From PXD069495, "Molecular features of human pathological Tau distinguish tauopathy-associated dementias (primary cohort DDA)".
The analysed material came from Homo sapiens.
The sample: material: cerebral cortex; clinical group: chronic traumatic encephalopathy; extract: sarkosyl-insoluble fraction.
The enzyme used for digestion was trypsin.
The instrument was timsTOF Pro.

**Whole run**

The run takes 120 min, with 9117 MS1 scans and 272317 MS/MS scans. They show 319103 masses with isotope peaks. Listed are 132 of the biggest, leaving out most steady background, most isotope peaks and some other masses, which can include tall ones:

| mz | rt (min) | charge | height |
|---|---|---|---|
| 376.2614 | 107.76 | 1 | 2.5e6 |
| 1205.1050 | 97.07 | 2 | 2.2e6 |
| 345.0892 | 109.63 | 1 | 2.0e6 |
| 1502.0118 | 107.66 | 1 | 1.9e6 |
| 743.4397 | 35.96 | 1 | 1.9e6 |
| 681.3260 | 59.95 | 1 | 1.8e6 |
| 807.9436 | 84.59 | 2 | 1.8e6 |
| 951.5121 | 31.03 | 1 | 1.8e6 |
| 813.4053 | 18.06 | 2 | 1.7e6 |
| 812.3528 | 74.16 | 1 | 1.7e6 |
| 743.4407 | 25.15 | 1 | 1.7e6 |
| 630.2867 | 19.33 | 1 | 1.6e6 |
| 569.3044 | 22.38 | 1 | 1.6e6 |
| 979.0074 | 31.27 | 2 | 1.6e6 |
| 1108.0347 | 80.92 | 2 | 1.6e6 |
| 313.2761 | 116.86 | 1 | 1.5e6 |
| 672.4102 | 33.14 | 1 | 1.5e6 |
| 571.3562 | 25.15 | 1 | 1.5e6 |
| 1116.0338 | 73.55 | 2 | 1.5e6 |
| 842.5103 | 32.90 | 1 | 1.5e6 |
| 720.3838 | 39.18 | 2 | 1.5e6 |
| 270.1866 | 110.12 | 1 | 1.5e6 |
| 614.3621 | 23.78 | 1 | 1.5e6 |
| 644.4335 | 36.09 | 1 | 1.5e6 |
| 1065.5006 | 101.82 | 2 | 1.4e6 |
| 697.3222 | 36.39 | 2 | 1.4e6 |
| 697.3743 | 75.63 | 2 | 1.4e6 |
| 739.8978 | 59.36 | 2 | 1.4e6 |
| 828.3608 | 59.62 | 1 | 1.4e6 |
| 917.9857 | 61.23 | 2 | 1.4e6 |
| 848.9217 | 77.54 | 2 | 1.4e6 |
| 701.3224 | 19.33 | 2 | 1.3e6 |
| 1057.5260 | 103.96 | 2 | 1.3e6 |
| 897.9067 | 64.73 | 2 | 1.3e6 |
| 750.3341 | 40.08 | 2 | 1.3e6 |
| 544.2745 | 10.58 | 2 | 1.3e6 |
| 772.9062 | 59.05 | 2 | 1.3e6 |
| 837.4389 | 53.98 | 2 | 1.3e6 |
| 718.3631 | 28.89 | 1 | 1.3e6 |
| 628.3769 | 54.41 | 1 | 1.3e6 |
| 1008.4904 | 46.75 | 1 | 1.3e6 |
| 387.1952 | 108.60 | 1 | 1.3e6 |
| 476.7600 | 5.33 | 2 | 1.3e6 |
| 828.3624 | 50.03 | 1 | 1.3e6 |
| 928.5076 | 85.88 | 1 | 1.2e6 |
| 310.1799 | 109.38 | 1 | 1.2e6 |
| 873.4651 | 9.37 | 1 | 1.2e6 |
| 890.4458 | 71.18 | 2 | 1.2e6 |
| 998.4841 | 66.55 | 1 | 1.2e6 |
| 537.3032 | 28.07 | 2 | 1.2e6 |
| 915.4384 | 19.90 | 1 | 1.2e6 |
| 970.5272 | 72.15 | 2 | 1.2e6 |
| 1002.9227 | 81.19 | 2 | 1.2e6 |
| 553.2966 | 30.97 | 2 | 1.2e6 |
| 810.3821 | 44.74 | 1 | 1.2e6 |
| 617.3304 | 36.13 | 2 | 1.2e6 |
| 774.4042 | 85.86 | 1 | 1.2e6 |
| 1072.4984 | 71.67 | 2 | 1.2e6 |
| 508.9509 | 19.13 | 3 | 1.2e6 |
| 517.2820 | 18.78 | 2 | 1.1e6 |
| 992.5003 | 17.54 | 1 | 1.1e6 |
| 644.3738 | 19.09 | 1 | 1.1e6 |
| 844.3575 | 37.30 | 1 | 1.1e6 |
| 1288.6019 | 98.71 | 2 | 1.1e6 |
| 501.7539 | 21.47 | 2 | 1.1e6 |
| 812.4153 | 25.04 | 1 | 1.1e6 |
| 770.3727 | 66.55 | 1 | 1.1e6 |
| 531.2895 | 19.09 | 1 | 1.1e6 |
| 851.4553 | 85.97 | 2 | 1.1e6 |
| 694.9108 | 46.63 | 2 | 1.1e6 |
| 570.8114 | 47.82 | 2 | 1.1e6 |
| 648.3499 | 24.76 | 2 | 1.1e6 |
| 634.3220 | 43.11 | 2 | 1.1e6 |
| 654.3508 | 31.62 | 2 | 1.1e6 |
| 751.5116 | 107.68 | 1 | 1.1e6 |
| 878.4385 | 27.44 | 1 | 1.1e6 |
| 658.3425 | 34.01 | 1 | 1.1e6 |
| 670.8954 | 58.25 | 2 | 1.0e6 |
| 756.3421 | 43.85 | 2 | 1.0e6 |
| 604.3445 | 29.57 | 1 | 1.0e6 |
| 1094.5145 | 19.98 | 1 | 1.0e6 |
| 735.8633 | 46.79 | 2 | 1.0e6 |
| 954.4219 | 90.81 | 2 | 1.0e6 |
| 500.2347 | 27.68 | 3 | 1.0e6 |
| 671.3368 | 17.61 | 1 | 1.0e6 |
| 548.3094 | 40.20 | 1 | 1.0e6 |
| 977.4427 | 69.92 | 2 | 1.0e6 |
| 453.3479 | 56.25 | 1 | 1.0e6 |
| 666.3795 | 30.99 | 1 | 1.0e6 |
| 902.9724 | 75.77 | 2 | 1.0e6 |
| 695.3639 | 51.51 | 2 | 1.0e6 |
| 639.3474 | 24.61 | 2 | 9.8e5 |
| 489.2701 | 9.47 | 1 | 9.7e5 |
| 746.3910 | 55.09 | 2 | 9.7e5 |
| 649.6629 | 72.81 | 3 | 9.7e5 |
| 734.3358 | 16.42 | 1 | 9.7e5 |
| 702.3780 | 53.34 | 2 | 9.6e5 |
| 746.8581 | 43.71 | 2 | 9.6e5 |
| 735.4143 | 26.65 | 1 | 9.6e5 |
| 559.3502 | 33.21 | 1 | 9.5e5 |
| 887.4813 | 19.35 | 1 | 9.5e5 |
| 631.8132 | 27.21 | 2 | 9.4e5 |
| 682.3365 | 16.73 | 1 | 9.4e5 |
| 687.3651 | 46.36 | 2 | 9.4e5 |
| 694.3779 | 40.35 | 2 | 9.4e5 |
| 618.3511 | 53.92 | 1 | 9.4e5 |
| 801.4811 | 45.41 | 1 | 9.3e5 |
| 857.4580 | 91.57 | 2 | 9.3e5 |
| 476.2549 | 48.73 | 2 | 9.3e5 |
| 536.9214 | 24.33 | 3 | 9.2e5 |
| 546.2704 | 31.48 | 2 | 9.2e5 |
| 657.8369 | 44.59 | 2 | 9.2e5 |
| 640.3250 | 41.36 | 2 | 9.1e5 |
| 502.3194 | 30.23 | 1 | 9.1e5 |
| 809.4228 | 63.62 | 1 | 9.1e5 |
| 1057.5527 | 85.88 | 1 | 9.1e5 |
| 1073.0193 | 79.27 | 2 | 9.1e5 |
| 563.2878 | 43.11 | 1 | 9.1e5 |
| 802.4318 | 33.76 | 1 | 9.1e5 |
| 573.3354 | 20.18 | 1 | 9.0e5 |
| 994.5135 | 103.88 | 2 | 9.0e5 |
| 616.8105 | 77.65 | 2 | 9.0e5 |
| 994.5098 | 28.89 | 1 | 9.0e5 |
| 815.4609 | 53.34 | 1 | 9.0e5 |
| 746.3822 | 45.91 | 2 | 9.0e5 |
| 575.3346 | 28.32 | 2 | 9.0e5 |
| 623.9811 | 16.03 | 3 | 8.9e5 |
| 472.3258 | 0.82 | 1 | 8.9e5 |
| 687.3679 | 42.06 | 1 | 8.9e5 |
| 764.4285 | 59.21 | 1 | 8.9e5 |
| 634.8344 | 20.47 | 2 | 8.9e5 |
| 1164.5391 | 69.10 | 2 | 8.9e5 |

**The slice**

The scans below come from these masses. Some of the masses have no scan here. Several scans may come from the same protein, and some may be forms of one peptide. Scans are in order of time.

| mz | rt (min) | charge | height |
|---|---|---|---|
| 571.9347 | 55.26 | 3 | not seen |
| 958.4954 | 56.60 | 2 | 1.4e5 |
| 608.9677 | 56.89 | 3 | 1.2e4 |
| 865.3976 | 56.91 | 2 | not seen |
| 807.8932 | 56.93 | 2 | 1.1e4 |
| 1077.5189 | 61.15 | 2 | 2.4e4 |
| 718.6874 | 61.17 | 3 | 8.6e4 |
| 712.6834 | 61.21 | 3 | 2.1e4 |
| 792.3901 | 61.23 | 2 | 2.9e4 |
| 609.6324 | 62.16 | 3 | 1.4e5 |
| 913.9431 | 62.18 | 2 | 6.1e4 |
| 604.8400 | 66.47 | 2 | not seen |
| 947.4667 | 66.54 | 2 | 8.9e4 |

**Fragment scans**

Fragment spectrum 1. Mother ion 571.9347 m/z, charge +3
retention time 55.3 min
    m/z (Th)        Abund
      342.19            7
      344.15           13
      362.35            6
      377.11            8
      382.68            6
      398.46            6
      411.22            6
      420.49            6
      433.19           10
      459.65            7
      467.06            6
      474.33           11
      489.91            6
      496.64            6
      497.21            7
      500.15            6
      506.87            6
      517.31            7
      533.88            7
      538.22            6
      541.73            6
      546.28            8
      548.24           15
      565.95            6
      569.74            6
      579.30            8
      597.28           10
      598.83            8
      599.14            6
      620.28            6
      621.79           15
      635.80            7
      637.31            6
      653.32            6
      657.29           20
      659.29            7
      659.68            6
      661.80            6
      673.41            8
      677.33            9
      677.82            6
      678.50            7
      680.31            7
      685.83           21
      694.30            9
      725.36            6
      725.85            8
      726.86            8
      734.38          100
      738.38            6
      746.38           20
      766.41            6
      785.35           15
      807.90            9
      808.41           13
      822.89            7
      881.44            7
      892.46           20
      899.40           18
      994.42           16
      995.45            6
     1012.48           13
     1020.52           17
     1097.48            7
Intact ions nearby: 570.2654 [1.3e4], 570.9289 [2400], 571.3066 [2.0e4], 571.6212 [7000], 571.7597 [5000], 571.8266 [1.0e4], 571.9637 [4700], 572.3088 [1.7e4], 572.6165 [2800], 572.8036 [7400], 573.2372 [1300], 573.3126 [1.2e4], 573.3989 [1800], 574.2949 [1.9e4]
Top hit: DDLQMVLNQTEDHR (prob. 90%)
Source protein: V-type proton ATPase 116 kDa subunit a 1 (ATP6V0A1, Q93050)
Peak assignments: [(685.83, "y11++"), (657.29, "y5"), (899.40, "y7"), (621.79, "y10++"), (785.35, "y6"), (344.15, "b3"), (1012.48, "y8"), (995.45, "y8-NH3")]

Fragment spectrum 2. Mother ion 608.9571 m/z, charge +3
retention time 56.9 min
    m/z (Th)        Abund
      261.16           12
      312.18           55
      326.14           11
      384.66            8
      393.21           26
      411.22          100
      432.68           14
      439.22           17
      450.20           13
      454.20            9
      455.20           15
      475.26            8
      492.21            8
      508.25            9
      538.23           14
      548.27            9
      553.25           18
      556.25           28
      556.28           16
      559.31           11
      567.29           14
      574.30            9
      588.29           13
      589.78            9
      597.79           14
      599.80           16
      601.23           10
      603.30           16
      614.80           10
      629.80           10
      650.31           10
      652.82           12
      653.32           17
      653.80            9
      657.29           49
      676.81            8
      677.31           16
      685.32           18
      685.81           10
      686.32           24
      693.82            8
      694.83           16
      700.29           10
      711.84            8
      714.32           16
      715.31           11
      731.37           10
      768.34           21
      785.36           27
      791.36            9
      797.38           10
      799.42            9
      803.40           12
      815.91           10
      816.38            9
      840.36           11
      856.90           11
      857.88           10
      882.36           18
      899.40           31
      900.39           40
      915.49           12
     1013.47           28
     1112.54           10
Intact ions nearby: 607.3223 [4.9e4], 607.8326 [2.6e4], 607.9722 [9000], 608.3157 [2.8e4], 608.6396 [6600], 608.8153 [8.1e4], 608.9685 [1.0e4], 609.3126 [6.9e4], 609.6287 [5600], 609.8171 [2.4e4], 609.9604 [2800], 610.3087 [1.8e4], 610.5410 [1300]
Top hit: ID[-18.0106]DLQM[+15.9949]VLNQTEDHR (prob. 45%) or IDD[-18.0106]LQM[+15.9949]VLNQTEDHR (prob. 45%)
Too few site-determining ions to place the modification firmly.
Source protein: V-type proton ATPase 116 kDa subunit a 1 (ATP6V0A1, Q93050)
Peak assignments (top candidate): [(411.22, "a4"), (312.18, "y2"), (657.29, "y5"), (899.40, "y7"), (556.25, "y4"), (785.36, "y6"), (686.32, "a6"), (768.34, "y6-NH3"), (882.36, "y7-NH3"), (685.32, "y11-NH3++"), (439.22, "b4"), (714.32, "b6"), (556.28, "y9++"), (567.29, "b5"), (538.23, "y4-H2O"), (450.20, "y7++"), (326.14, "b3"), (629.80, "y10++"), (650.31, "b6-CH4SO"), (454.20, "internal D[-18.0106]DLQ"), (693.82, "y11++"), (384.66, "y6-NH3++")]

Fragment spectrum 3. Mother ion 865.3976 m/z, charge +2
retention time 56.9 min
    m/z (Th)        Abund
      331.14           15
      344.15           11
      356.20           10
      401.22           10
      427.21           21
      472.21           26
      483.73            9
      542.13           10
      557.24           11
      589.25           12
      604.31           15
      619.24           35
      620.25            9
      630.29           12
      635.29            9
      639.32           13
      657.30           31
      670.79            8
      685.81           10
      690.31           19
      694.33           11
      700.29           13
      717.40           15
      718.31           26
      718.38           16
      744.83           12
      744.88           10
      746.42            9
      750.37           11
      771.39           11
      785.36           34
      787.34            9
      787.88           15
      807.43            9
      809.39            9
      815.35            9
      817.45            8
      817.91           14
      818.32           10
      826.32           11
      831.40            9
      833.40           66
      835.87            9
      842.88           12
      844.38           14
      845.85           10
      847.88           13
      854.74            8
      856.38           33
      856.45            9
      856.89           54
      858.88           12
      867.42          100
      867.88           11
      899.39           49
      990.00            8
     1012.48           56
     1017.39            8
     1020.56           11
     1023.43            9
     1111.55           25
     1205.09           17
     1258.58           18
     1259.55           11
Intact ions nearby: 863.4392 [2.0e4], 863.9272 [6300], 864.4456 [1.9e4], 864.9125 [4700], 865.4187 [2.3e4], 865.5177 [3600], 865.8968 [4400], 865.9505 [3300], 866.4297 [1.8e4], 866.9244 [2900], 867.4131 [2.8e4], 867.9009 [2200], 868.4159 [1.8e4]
Compared with scan 1, this peptide measures about 16.00 Da heavier. Recurring here: scan 1's y5, y6, y7 and y8.
Top hit: DDLQM[+15.9949]VLNQTEDHR (prob. 99%)
Source protein: V-type proton ATPase 116 kDa subunit a 1 (ATP6V0A1, Q93050)
Peak assignments: [(833.40, "precursor-CH4SO++"), (1012.48, "y8"), (856.89, "precursor-NH3++"), (899.39, "y7"), (619.24, "b5"), (785.36, "y6"), (856.38, "precursor-H2O++"), (657.30, "y5"), (718.31, "b6"), (472.21, "b4"), (1111.55, "y9"), (427.21, "y3"), (1258.58, "y10"), (700.29, "b6-H2O"), (750.37, "y12++"), (356.20, "internal LNQ"), (831.40, "b7")]

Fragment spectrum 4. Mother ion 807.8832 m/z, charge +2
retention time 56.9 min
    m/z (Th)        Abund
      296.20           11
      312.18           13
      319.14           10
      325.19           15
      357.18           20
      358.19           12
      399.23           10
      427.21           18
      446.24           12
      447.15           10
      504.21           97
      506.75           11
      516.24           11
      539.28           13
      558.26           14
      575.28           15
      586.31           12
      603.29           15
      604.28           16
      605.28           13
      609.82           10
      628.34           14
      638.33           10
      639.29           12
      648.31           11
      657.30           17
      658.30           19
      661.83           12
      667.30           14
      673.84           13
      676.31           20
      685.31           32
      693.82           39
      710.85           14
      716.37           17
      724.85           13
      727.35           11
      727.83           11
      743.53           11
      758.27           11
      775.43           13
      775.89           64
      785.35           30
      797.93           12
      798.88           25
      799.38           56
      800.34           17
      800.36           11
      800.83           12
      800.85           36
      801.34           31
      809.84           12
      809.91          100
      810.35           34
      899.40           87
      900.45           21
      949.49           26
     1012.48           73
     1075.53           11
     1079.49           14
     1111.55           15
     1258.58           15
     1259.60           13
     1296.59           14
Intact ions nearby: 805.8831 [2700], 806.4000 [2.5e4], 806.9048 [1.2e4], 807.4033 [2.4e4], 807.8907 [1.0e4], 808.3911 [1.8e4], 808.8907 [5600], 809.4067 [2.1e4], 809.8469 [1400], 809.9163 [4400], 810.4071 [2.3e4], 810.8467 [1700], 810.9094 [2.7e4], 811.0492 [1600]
Against scan 3, this peptide measures about 115.03 Da lighter. The peaks in common include that scan's y3, y5, y6, y7, y8, y9 and y10. Moved by the same mass: scan 3's b4 to 357.18 (b3 here), b5 to 504.21 (b4 here), b6 to 603.29 (b5 here), b7 to 716.37 (b6 here).
Top hit: DLQM[+15.9949]VLNQTEDHR (prob. 99%)
Source protein: V-type proton ATPase 116 kDa subunit a 1 (ATP6V0A1, Q93050)
Peak assignments: [(504.21, "b4"), (899.40, "y7"), (1012.48, "y8"), (775.89, "precursor-CH4SO++"), (799.38, "precursor-NH3++"), (693.82, "y11++"), (685.31, "y11-NH3++"), (785.35, "y6"), (798.88, "precursor-H2O++"), (357.18, "b3"), (427.21, "y3"), (657.30, "y5"), (716.37, "b6"), (575.28, "a5"), (1111.55, "y9"), (1258.58, "y10"), (603.29, "b5"), (539.28, "b5-CH4SO"), (639.29, "y5-H2O"), (506.75, "y8++")]

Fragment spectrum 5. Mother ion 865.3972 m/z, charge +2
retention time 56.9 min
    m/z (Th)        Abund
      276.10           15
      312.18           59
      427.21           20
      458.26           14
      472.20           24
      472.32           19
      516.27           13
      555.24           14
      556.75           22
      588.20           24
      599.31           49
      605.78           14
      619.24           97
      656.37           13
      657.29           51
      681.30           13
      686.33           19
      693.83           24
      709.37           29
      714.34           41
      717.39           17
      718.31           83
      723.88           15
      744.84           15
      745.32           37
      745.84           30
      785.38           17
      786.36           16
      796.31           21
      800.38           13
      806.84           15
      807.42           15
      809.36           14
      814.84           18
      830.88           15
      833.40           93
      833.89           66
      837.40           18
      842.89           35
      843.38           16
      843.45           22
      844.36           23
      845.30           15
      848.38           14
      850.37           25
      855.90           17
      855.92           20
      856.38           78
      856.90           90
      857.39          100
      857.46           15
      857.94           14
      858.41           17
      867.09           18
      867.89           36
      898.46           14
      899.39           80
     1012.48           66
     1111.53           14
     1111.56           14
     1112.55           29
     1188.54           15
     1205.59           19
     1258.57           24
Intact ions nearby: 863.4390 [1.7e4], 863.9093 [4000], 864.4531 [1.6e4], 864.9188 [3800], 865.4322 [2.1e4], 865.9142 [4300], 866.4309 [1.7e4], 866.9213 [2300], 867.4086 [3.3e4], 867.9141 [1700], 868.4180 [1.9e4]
The same precursor as scan 3 and at about the same time. The peaks in common include scan 3's b5, b6, y3, y5, y7, y8, y9 and y10.
Top hit: DDLQM[+15.9949]VLNQTEDHR (prob. 99%)
Source protein: V-type proton ATPase 116 kDa subunit a 1 (ATP6V0A1, Q93050)
Peak assignments: [(619.24, "b5"), (833.40, "precursor-CH4SO++"), (718.31, "b6"), (899.39, "y7"), (856.38, "precursor-H2O++"), (1012.48, "y8"), (312.18, "y2"), (657.29, "y5"), (693.83, "y11++"), (1258.57, "y10"), (472.20, "b4"), (427.21, "y3"), (555.24, "b5-CH4SO"), (1111.56, "y9")]

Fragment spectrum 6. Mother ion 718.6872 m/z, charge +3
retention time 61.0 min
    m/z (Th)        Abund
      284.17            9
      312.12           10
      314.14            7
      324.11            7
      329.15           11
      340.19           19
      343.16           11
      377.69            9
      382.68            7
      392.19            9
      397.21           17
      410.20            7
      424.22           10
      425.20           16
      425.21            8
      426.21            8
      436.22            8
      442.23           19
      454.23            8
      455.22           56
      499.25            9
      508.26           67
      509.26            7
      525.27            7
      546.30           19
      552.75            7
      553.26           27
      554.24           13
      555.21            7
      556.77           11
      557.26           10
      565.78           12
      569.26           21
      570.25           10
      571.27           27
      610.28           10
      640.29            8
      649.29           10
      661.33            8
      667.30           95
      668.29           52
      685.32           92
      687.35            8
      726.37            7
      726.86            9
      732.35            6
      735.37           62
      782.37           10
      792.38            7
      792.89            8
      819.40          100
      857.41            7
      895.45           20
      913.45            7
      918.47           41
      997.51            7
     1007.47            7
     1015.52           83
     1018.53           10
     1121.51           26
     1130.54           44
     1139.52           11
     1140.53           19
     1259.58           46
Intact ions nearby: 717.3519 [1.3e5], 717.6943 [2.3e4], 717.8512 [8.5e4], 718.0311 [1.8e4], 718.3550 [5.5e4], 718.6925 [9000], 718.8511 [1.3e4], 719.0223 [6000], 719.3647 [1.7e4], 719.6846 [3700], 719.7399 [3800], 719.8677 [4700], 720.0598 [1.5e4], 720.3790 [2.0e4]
Top hit: QAEIENPLEDPVTGDYVHK (prob. 99%)
Source protein: V-type proton ATPase 116 kDa subunit a 1 (ATP6V0A1, Q93050)
Peak assignments: [(819.40, "y7"), (667.30, "b6-H2O"), (685.32, "b6"), (1015.52, "y9"), (508.26, "y9++"), (735.37, "y13++"), (668.29, "b6-NH3"), (1259.58, "y11"), (1130.54, "y10"), (918.47, "y8"), (571.27, "b5"), (553.26, "b5-H2O"), (1121.51, "b10-H2O"), (895.45, "b8"), (442.23, "b4"), (546.30, "y4"), (340.19, "internal PLE"), (425.20, "b4-NH3"), (554.24, "b5-NH3"), (565.78, "y10++"), (329.15, "b3"), (1139.52, "b10"), (556.77, "y10-H2O++"), (782.37, "b7"), (312.12, "b3-NH3"), (557.26, "y10-NH3++"), (424.22, "b4-H2O"), (499.25, "y9-H2O++"), (726.86, "y13-NH3++"), (284.17, "y2"), (454.23, "internal IENP"), (661.33, "y5"), (792.89, "y14++ 13C"), (410.20, "y7++"), (997.51, "y9-H2O"), (726.37, "y13-H2O++"), (913.45, "y16++"), (1007.47, "b9-NH3"), (792.38, "y14++")]

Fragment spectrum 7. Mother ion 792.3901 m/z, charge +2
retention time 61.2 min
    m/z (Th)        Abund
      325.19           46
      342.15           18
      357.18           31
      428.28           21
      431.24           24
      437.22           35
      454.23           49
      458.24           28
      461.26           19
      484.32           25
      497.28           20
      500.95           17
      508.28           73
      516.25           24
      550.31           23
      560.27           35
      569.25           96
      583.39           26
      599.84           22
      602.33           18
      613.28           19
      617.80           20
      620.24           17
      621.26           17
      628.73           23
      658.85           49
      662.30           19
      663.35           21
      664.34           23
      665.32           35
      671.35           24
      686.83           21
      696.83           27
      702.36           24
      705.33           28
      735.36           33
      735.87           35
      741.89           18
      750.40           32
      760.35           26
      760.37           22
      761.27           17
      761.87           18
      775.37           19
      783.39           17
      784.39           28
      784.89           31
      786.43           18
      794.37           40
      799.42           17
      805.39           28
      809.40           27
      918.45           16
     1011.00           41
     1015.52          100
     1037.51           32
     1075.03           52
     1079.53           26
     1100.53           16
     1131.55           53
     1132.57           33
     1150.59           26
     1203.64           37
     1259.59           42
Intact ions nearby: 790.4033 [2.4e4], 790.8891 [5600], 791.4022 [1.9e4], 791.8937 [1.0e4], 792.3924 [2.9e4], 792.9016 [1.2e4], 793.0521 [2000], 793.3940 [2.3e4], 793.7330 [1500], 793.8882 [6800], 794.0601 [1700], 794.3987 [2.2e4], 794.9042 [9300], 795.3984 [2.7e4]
Against scan 6, the neutral mass is about 570.27 Da lighter. The peaks in common include scan 6's y8, y9, y11 and y13++. Moved by the same mass: scan 6's b10 to 569.25 (b5 here).
Top hit: NPLEDPVTGDYVHK (prob. 75%)
Source protein: V-type proton ATPase 116 kDa subunit a 1 (ATP6V0A1, Q93050), if the peptide is right
Peak assignments: [(1015.52, "y9"), (569.25, "b5"), (454.23, "b4"), (325.19, "b3"), (1259.59, "y11"), (735.36, "y13++"), (686.83, "y12++"), (783.39, "precursor-H2O++"), (918.45, "y8")]

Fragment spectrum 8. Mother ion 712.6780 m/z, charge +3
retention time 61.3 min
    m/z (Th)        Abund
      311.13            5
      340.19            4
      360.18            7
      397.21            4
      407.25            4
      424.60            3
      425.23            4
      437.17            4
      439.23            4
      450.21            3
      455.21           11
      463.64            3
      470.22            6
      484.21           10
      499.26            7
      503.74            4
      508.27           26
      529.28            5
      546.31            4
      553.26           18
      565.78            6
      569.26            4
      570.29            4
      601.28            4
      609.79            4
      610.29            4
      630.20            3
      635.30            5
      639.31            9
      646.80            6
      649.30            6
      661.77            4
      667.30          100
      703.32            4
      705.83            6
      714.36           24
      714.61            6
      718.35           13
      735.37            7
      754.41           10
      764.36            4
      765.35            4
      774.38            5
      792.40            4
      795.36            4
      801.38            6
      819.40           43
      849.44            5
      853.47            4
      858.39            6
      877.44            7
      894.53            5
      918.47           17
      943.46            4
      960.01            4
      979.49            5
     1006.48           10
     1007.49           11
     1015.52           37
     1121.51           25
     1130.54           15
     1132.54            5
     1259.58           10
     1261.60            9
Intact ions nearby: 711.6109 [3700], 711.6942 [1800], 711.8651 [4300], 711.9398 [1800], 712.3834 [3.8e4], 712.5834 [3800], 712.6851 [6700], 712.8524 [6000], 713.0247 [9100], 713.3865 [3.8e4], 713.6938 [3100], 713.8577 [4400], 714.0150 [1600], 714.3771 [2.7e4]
Relative to scan 6, this peptide measures about 18.03 Da lighter. Shared peaks include that scan's y8, y9, y9++, y10, y10++, y11, y13++ and y14++. Shifted by that mass: scan 6's b6 to 667.30, b7 to 764.36, b8 to 877.44, b10 to 1121.51.
Top hit: QAE[-18.0106]IENPLEDPVTGDYVHK (prob. 55%) or QAEIE[-18.0106]NPLEDPVTGDYVHK (prob. 30%)
Too few site-determining ions to place the modification firmly.
Source protein: V-type proton ATPase 116 kDa subunit a 1 (ATP6V0A1, Q93050)
Peak assignments (top candidate): [(667.30, "b6"), (819.40, "y7"), (1015.52, "y9"), (508.27, "y9++"), (1121.51, "b10"), (553.26, "b5"), (918.47, "y8"), (1130.54, "y10"), (718.35, "y6"), (1007.49, "b9 13C"), (455.21, "internal PLED"), (1259.58, "y11"), (1006.48, "b9"), (639.31, "a6"), (735.37, "y13++"), (877.44, "b8"), (499.26, "y9-H2O++"), (470.22, "internal PVTGD"), (649.30, "b6-H2O"), (565.78, "y10++"), (311.13, "b3"), (849.44, "a8"), (529.28, "y4-NH3"), (546.31, "y4"), (792.40, "y14++"), (437.17, "internal TGDY"), (340.19, "internal PLE"), (764.36, "b7")]

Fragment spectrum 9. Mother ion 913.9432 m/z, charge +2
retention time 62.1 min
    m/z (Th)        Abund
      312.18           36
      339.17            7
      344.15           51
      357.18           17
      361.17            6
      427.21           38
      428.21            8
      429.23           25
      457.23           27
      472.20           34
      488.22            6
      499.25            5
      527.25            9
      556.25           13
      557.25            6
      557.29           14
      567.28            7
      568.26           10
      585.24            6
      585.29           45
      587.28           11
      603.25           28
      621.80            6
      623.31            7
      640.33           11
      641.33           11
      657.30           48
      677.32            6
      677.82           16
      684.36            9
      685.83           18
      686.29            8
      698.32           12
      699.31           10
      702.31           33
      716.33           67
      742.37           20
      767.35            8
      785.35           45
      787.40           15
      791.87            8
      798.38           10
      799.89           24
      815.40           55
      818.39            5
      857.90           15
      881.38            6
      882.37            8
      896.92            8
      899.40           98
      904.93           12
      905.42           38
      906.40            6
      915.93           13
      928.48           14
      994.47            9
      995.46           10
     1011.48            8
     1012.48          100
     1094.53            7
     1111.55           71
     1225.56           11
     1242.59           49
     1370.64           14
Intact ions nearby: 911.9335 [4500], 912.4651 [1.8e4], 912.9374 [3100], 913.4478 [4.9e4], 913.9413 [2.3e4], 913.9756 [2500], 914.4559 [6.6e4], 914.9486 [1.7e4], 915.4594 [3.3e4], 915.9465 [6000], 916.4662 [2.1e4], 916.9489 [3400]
Relative to scan 1, the neutral mass is about 113.09 Da heavier. The peaks in common include scan 1's y5, y6, y7, y8, y10++ and y11++. Moved by the same mass: scan 1's b3 to 457.23 (b4 here).
Top hit: IDDLQMVLNQTEDHR (prob. 99%)
Source protein: V-type proton ATPase 116 kDa subunit a 1 (ATP6V0A1, Q93050)
Peak assignments: [(1012.48, "y8"), (899.40, "y7"), (1111.55, "y9"), (716.33, "b6"), (815.40, "b7"), (344.15, "b3"), (1242.59, "y10"), (657.30, "y5"), (585.29, "b5"), (785.35, "y6"), (427.21, "y3"), (905.42, "precursor-NH3++"), (312.18, "y2"), (472.20, "internal DDLQ"), (457.23, "b4"), (429.23, "a4"), (799.89, "y13++"), (742.37, "y12++"), (685.83, "y11++"), (357.18, "internal DLQ"), (787.40, "a7"), (1370.64, "y11"), (928.48, "b8"), (557.29, "a5"), (556.25, "y4"), (904.93, "precursor-H2O++"), (698.32, "b6-H2O"), (1225.56, "y10-NH3"), (699.31, "b6-NH3"), (798.38, "b7-NH3"), (995.46, "y8-NH3"), (568.26, "b5-NH3"), (994.47, "y8-H2O"), (882.37, "y7-NH3"), (767.35, "y6-H2O"), (567.28, "b5-H2O"), (1094.53, "y9-NH3"), (488.22, "internal DLQM"), (621.80, "y10++"), (677.32, "y11-NH3++"), (881.38, "y7-H2O")]

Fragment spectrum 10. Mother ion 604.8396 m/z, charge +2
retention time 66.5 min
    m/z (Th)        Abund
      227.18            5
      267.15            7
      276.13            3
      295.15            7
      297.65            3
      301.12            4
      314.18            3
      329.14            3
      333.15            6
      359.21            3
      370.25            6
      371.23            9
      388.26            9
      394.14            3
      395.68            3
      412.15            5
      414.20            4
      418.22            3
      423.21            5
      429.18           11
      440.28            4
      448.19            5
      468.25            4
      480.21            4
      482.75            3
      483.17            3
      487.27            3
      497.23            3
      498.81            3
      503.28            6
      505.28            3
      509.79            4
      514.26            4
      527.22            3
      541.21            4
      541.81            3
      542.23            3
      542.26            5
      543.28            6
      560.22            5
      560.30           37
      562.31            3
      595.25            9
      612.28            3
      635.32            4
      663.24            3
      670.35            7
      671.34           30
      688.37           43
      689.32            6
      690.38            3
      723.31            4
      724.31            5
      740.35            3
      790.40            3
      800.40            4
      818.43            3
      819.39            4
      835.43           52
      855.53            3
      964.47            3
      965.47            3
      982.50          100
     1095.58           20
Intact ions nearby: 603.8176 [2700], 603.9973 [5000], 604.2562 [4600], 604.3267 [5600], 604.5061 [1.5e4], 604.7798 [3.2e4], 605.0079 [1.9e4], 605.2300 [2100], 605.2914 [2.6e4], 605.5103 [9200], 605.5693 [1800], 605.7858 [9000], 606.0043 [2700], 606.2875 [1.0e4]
Top hit: IIFFQGDQLK (prob. 99%)
Source protein: V-type proton ATPase 116 kDa subunit a 1 (ATP6V0A1, Q93050)
Peak assignments: [(982.50, "y8"), (835.43, "y7"), (688.37, "y6"), (560.30, "y5"), (671.34, "y6-NH3"), (1095.58, "y9"), (371.23, "y3-NH3"), (388.26, "y3"), (295.15, "internal FF"), (670.35, "y6-H2O"), (503.28, "y4"), (333.15, "internal FQG"), (543.28, "y5-NH3"), (227.18, "b2"), (448.19, "internal FQGD"), (414.20, "internal GDQL"), (482.75, "y8-H2O++"), (965.47, "y8-NH3"), (418.22, "y7++"), (964.47, "y8-H2O")]

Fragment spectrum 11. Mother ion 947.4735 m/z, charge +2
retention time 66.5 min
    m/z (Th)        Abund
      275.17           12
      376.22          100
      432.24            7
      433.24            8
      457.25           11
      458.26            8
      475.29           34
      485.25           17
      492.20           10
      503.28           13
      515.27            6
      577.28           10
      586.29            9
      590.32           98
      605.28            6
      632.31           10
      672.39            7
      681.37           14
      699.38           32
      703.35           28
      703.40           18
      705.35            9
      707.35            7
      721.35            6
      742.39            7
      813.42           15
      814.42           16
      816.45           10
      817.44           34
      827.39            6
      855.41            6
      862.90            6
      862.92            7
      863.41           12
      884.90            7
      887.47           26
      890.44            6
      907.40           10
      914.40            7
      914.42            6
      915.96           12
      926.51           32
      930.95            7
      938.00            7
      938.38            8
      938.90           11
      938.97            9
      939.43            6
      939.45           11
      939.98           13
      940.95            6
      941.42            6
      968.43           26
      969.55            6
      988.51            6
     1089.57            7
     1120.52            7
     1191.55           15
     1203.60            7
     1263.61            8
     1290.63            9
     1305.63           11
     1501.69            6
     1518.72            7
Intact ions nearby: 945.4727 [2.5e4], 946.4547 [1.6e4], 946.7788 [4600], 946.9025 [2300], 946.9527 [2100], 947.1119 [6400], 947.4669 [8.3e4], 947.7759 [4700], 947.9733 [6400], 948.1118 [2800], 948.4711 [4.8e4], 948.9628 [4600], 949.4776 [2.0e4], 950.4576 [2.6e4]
Top hit: AIYHTLNLC[+47.9847]NIDVTQK (prob. 90%)
Source protein: V-type proton ATPase 116 kDa subunit a 1 (ATP6V0A1, Q93050)
Peak assignments: [(376.22, "y3"), (590.32, "y5"), (475.29, "y4"), (817.44, "y7"), (926.51, "b8"), (699.38, "b6"), (968.43, "y8"), (703.40, "y6"), (485.25, "b4"), (813.42, "b7"), (1191.55, "b10"), (681.37, "b6-H2O"), (275.17, "y2"), (457.25, "a4"), (705.35, "y12++"), (1290.63, "y11-H2O"), (586.29, "b5"), (938.97, "precursor-NH3++"), (458.26, "y4-NH3"), (1518.72, "b13"), (855.41, "y14++"), (1501.69, "b13-NH3")]

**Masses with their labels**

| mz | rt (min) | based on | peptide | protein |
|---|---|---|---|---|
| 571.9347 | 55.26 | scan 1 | DDLQMVLNQTEDHR | ATP6V0A1 |
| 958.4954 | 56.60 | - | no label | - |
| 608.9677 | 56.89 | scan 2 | ID[-18.0106]DLQM[+15.9949]VLNQTEDHR (site uncertain) | ATP6V0A1 |
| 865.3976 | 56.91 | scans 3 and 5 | DDLQM[+15.9949]VLNQTEDHR | ATP6V0A1 |
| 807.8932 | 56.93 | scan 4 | DLQM[+15.9949]VLNQTEDHR | ATP6V0A1 |
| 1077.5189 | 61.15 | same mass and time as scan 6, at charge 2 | QAEIENPLEDPVTGDYVHK | ATP6V0A1 |
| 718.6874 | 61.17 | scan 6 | QAEIENPLEDPVTGDYVHK | ATP6V0A1 |
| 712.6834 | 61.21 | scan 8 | QAE[-18.0106]IENPLEDPVTGDYVHK (site uncertain) | ATP6V0A1 |
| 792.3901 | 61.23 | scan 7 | NPLEDPVTGDYVHK (uncertain) | ATP6V0A1, if the peptide is right |
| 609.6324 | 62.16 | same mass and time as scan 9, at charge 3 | IDDLQMVLNQTEDHR | ATP6V0A1 |
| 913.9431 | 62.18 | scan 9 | IDDLQMVLNQTEDHR | ATP6V0A1 |
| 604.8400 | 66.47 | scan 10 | IIFFQGDQLK | ATP6V0A1 |
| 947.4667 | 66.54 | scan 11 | AIYHTLNLC[+47.9847]NIDVTQK | ATP6V0A1 |

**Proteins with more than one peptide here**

- Scans 1, 2, 3, 4, 5, 6, 8, 9, 10 and 11: 6 peptides of V-type proton ATPase 116 kDa subunit a 1 (ATP6V0A1, Q93050). These scans cover residues 199-217, 221-230, 265-279 and 302-317 of its 837 residues. Scan 7 may belong here too.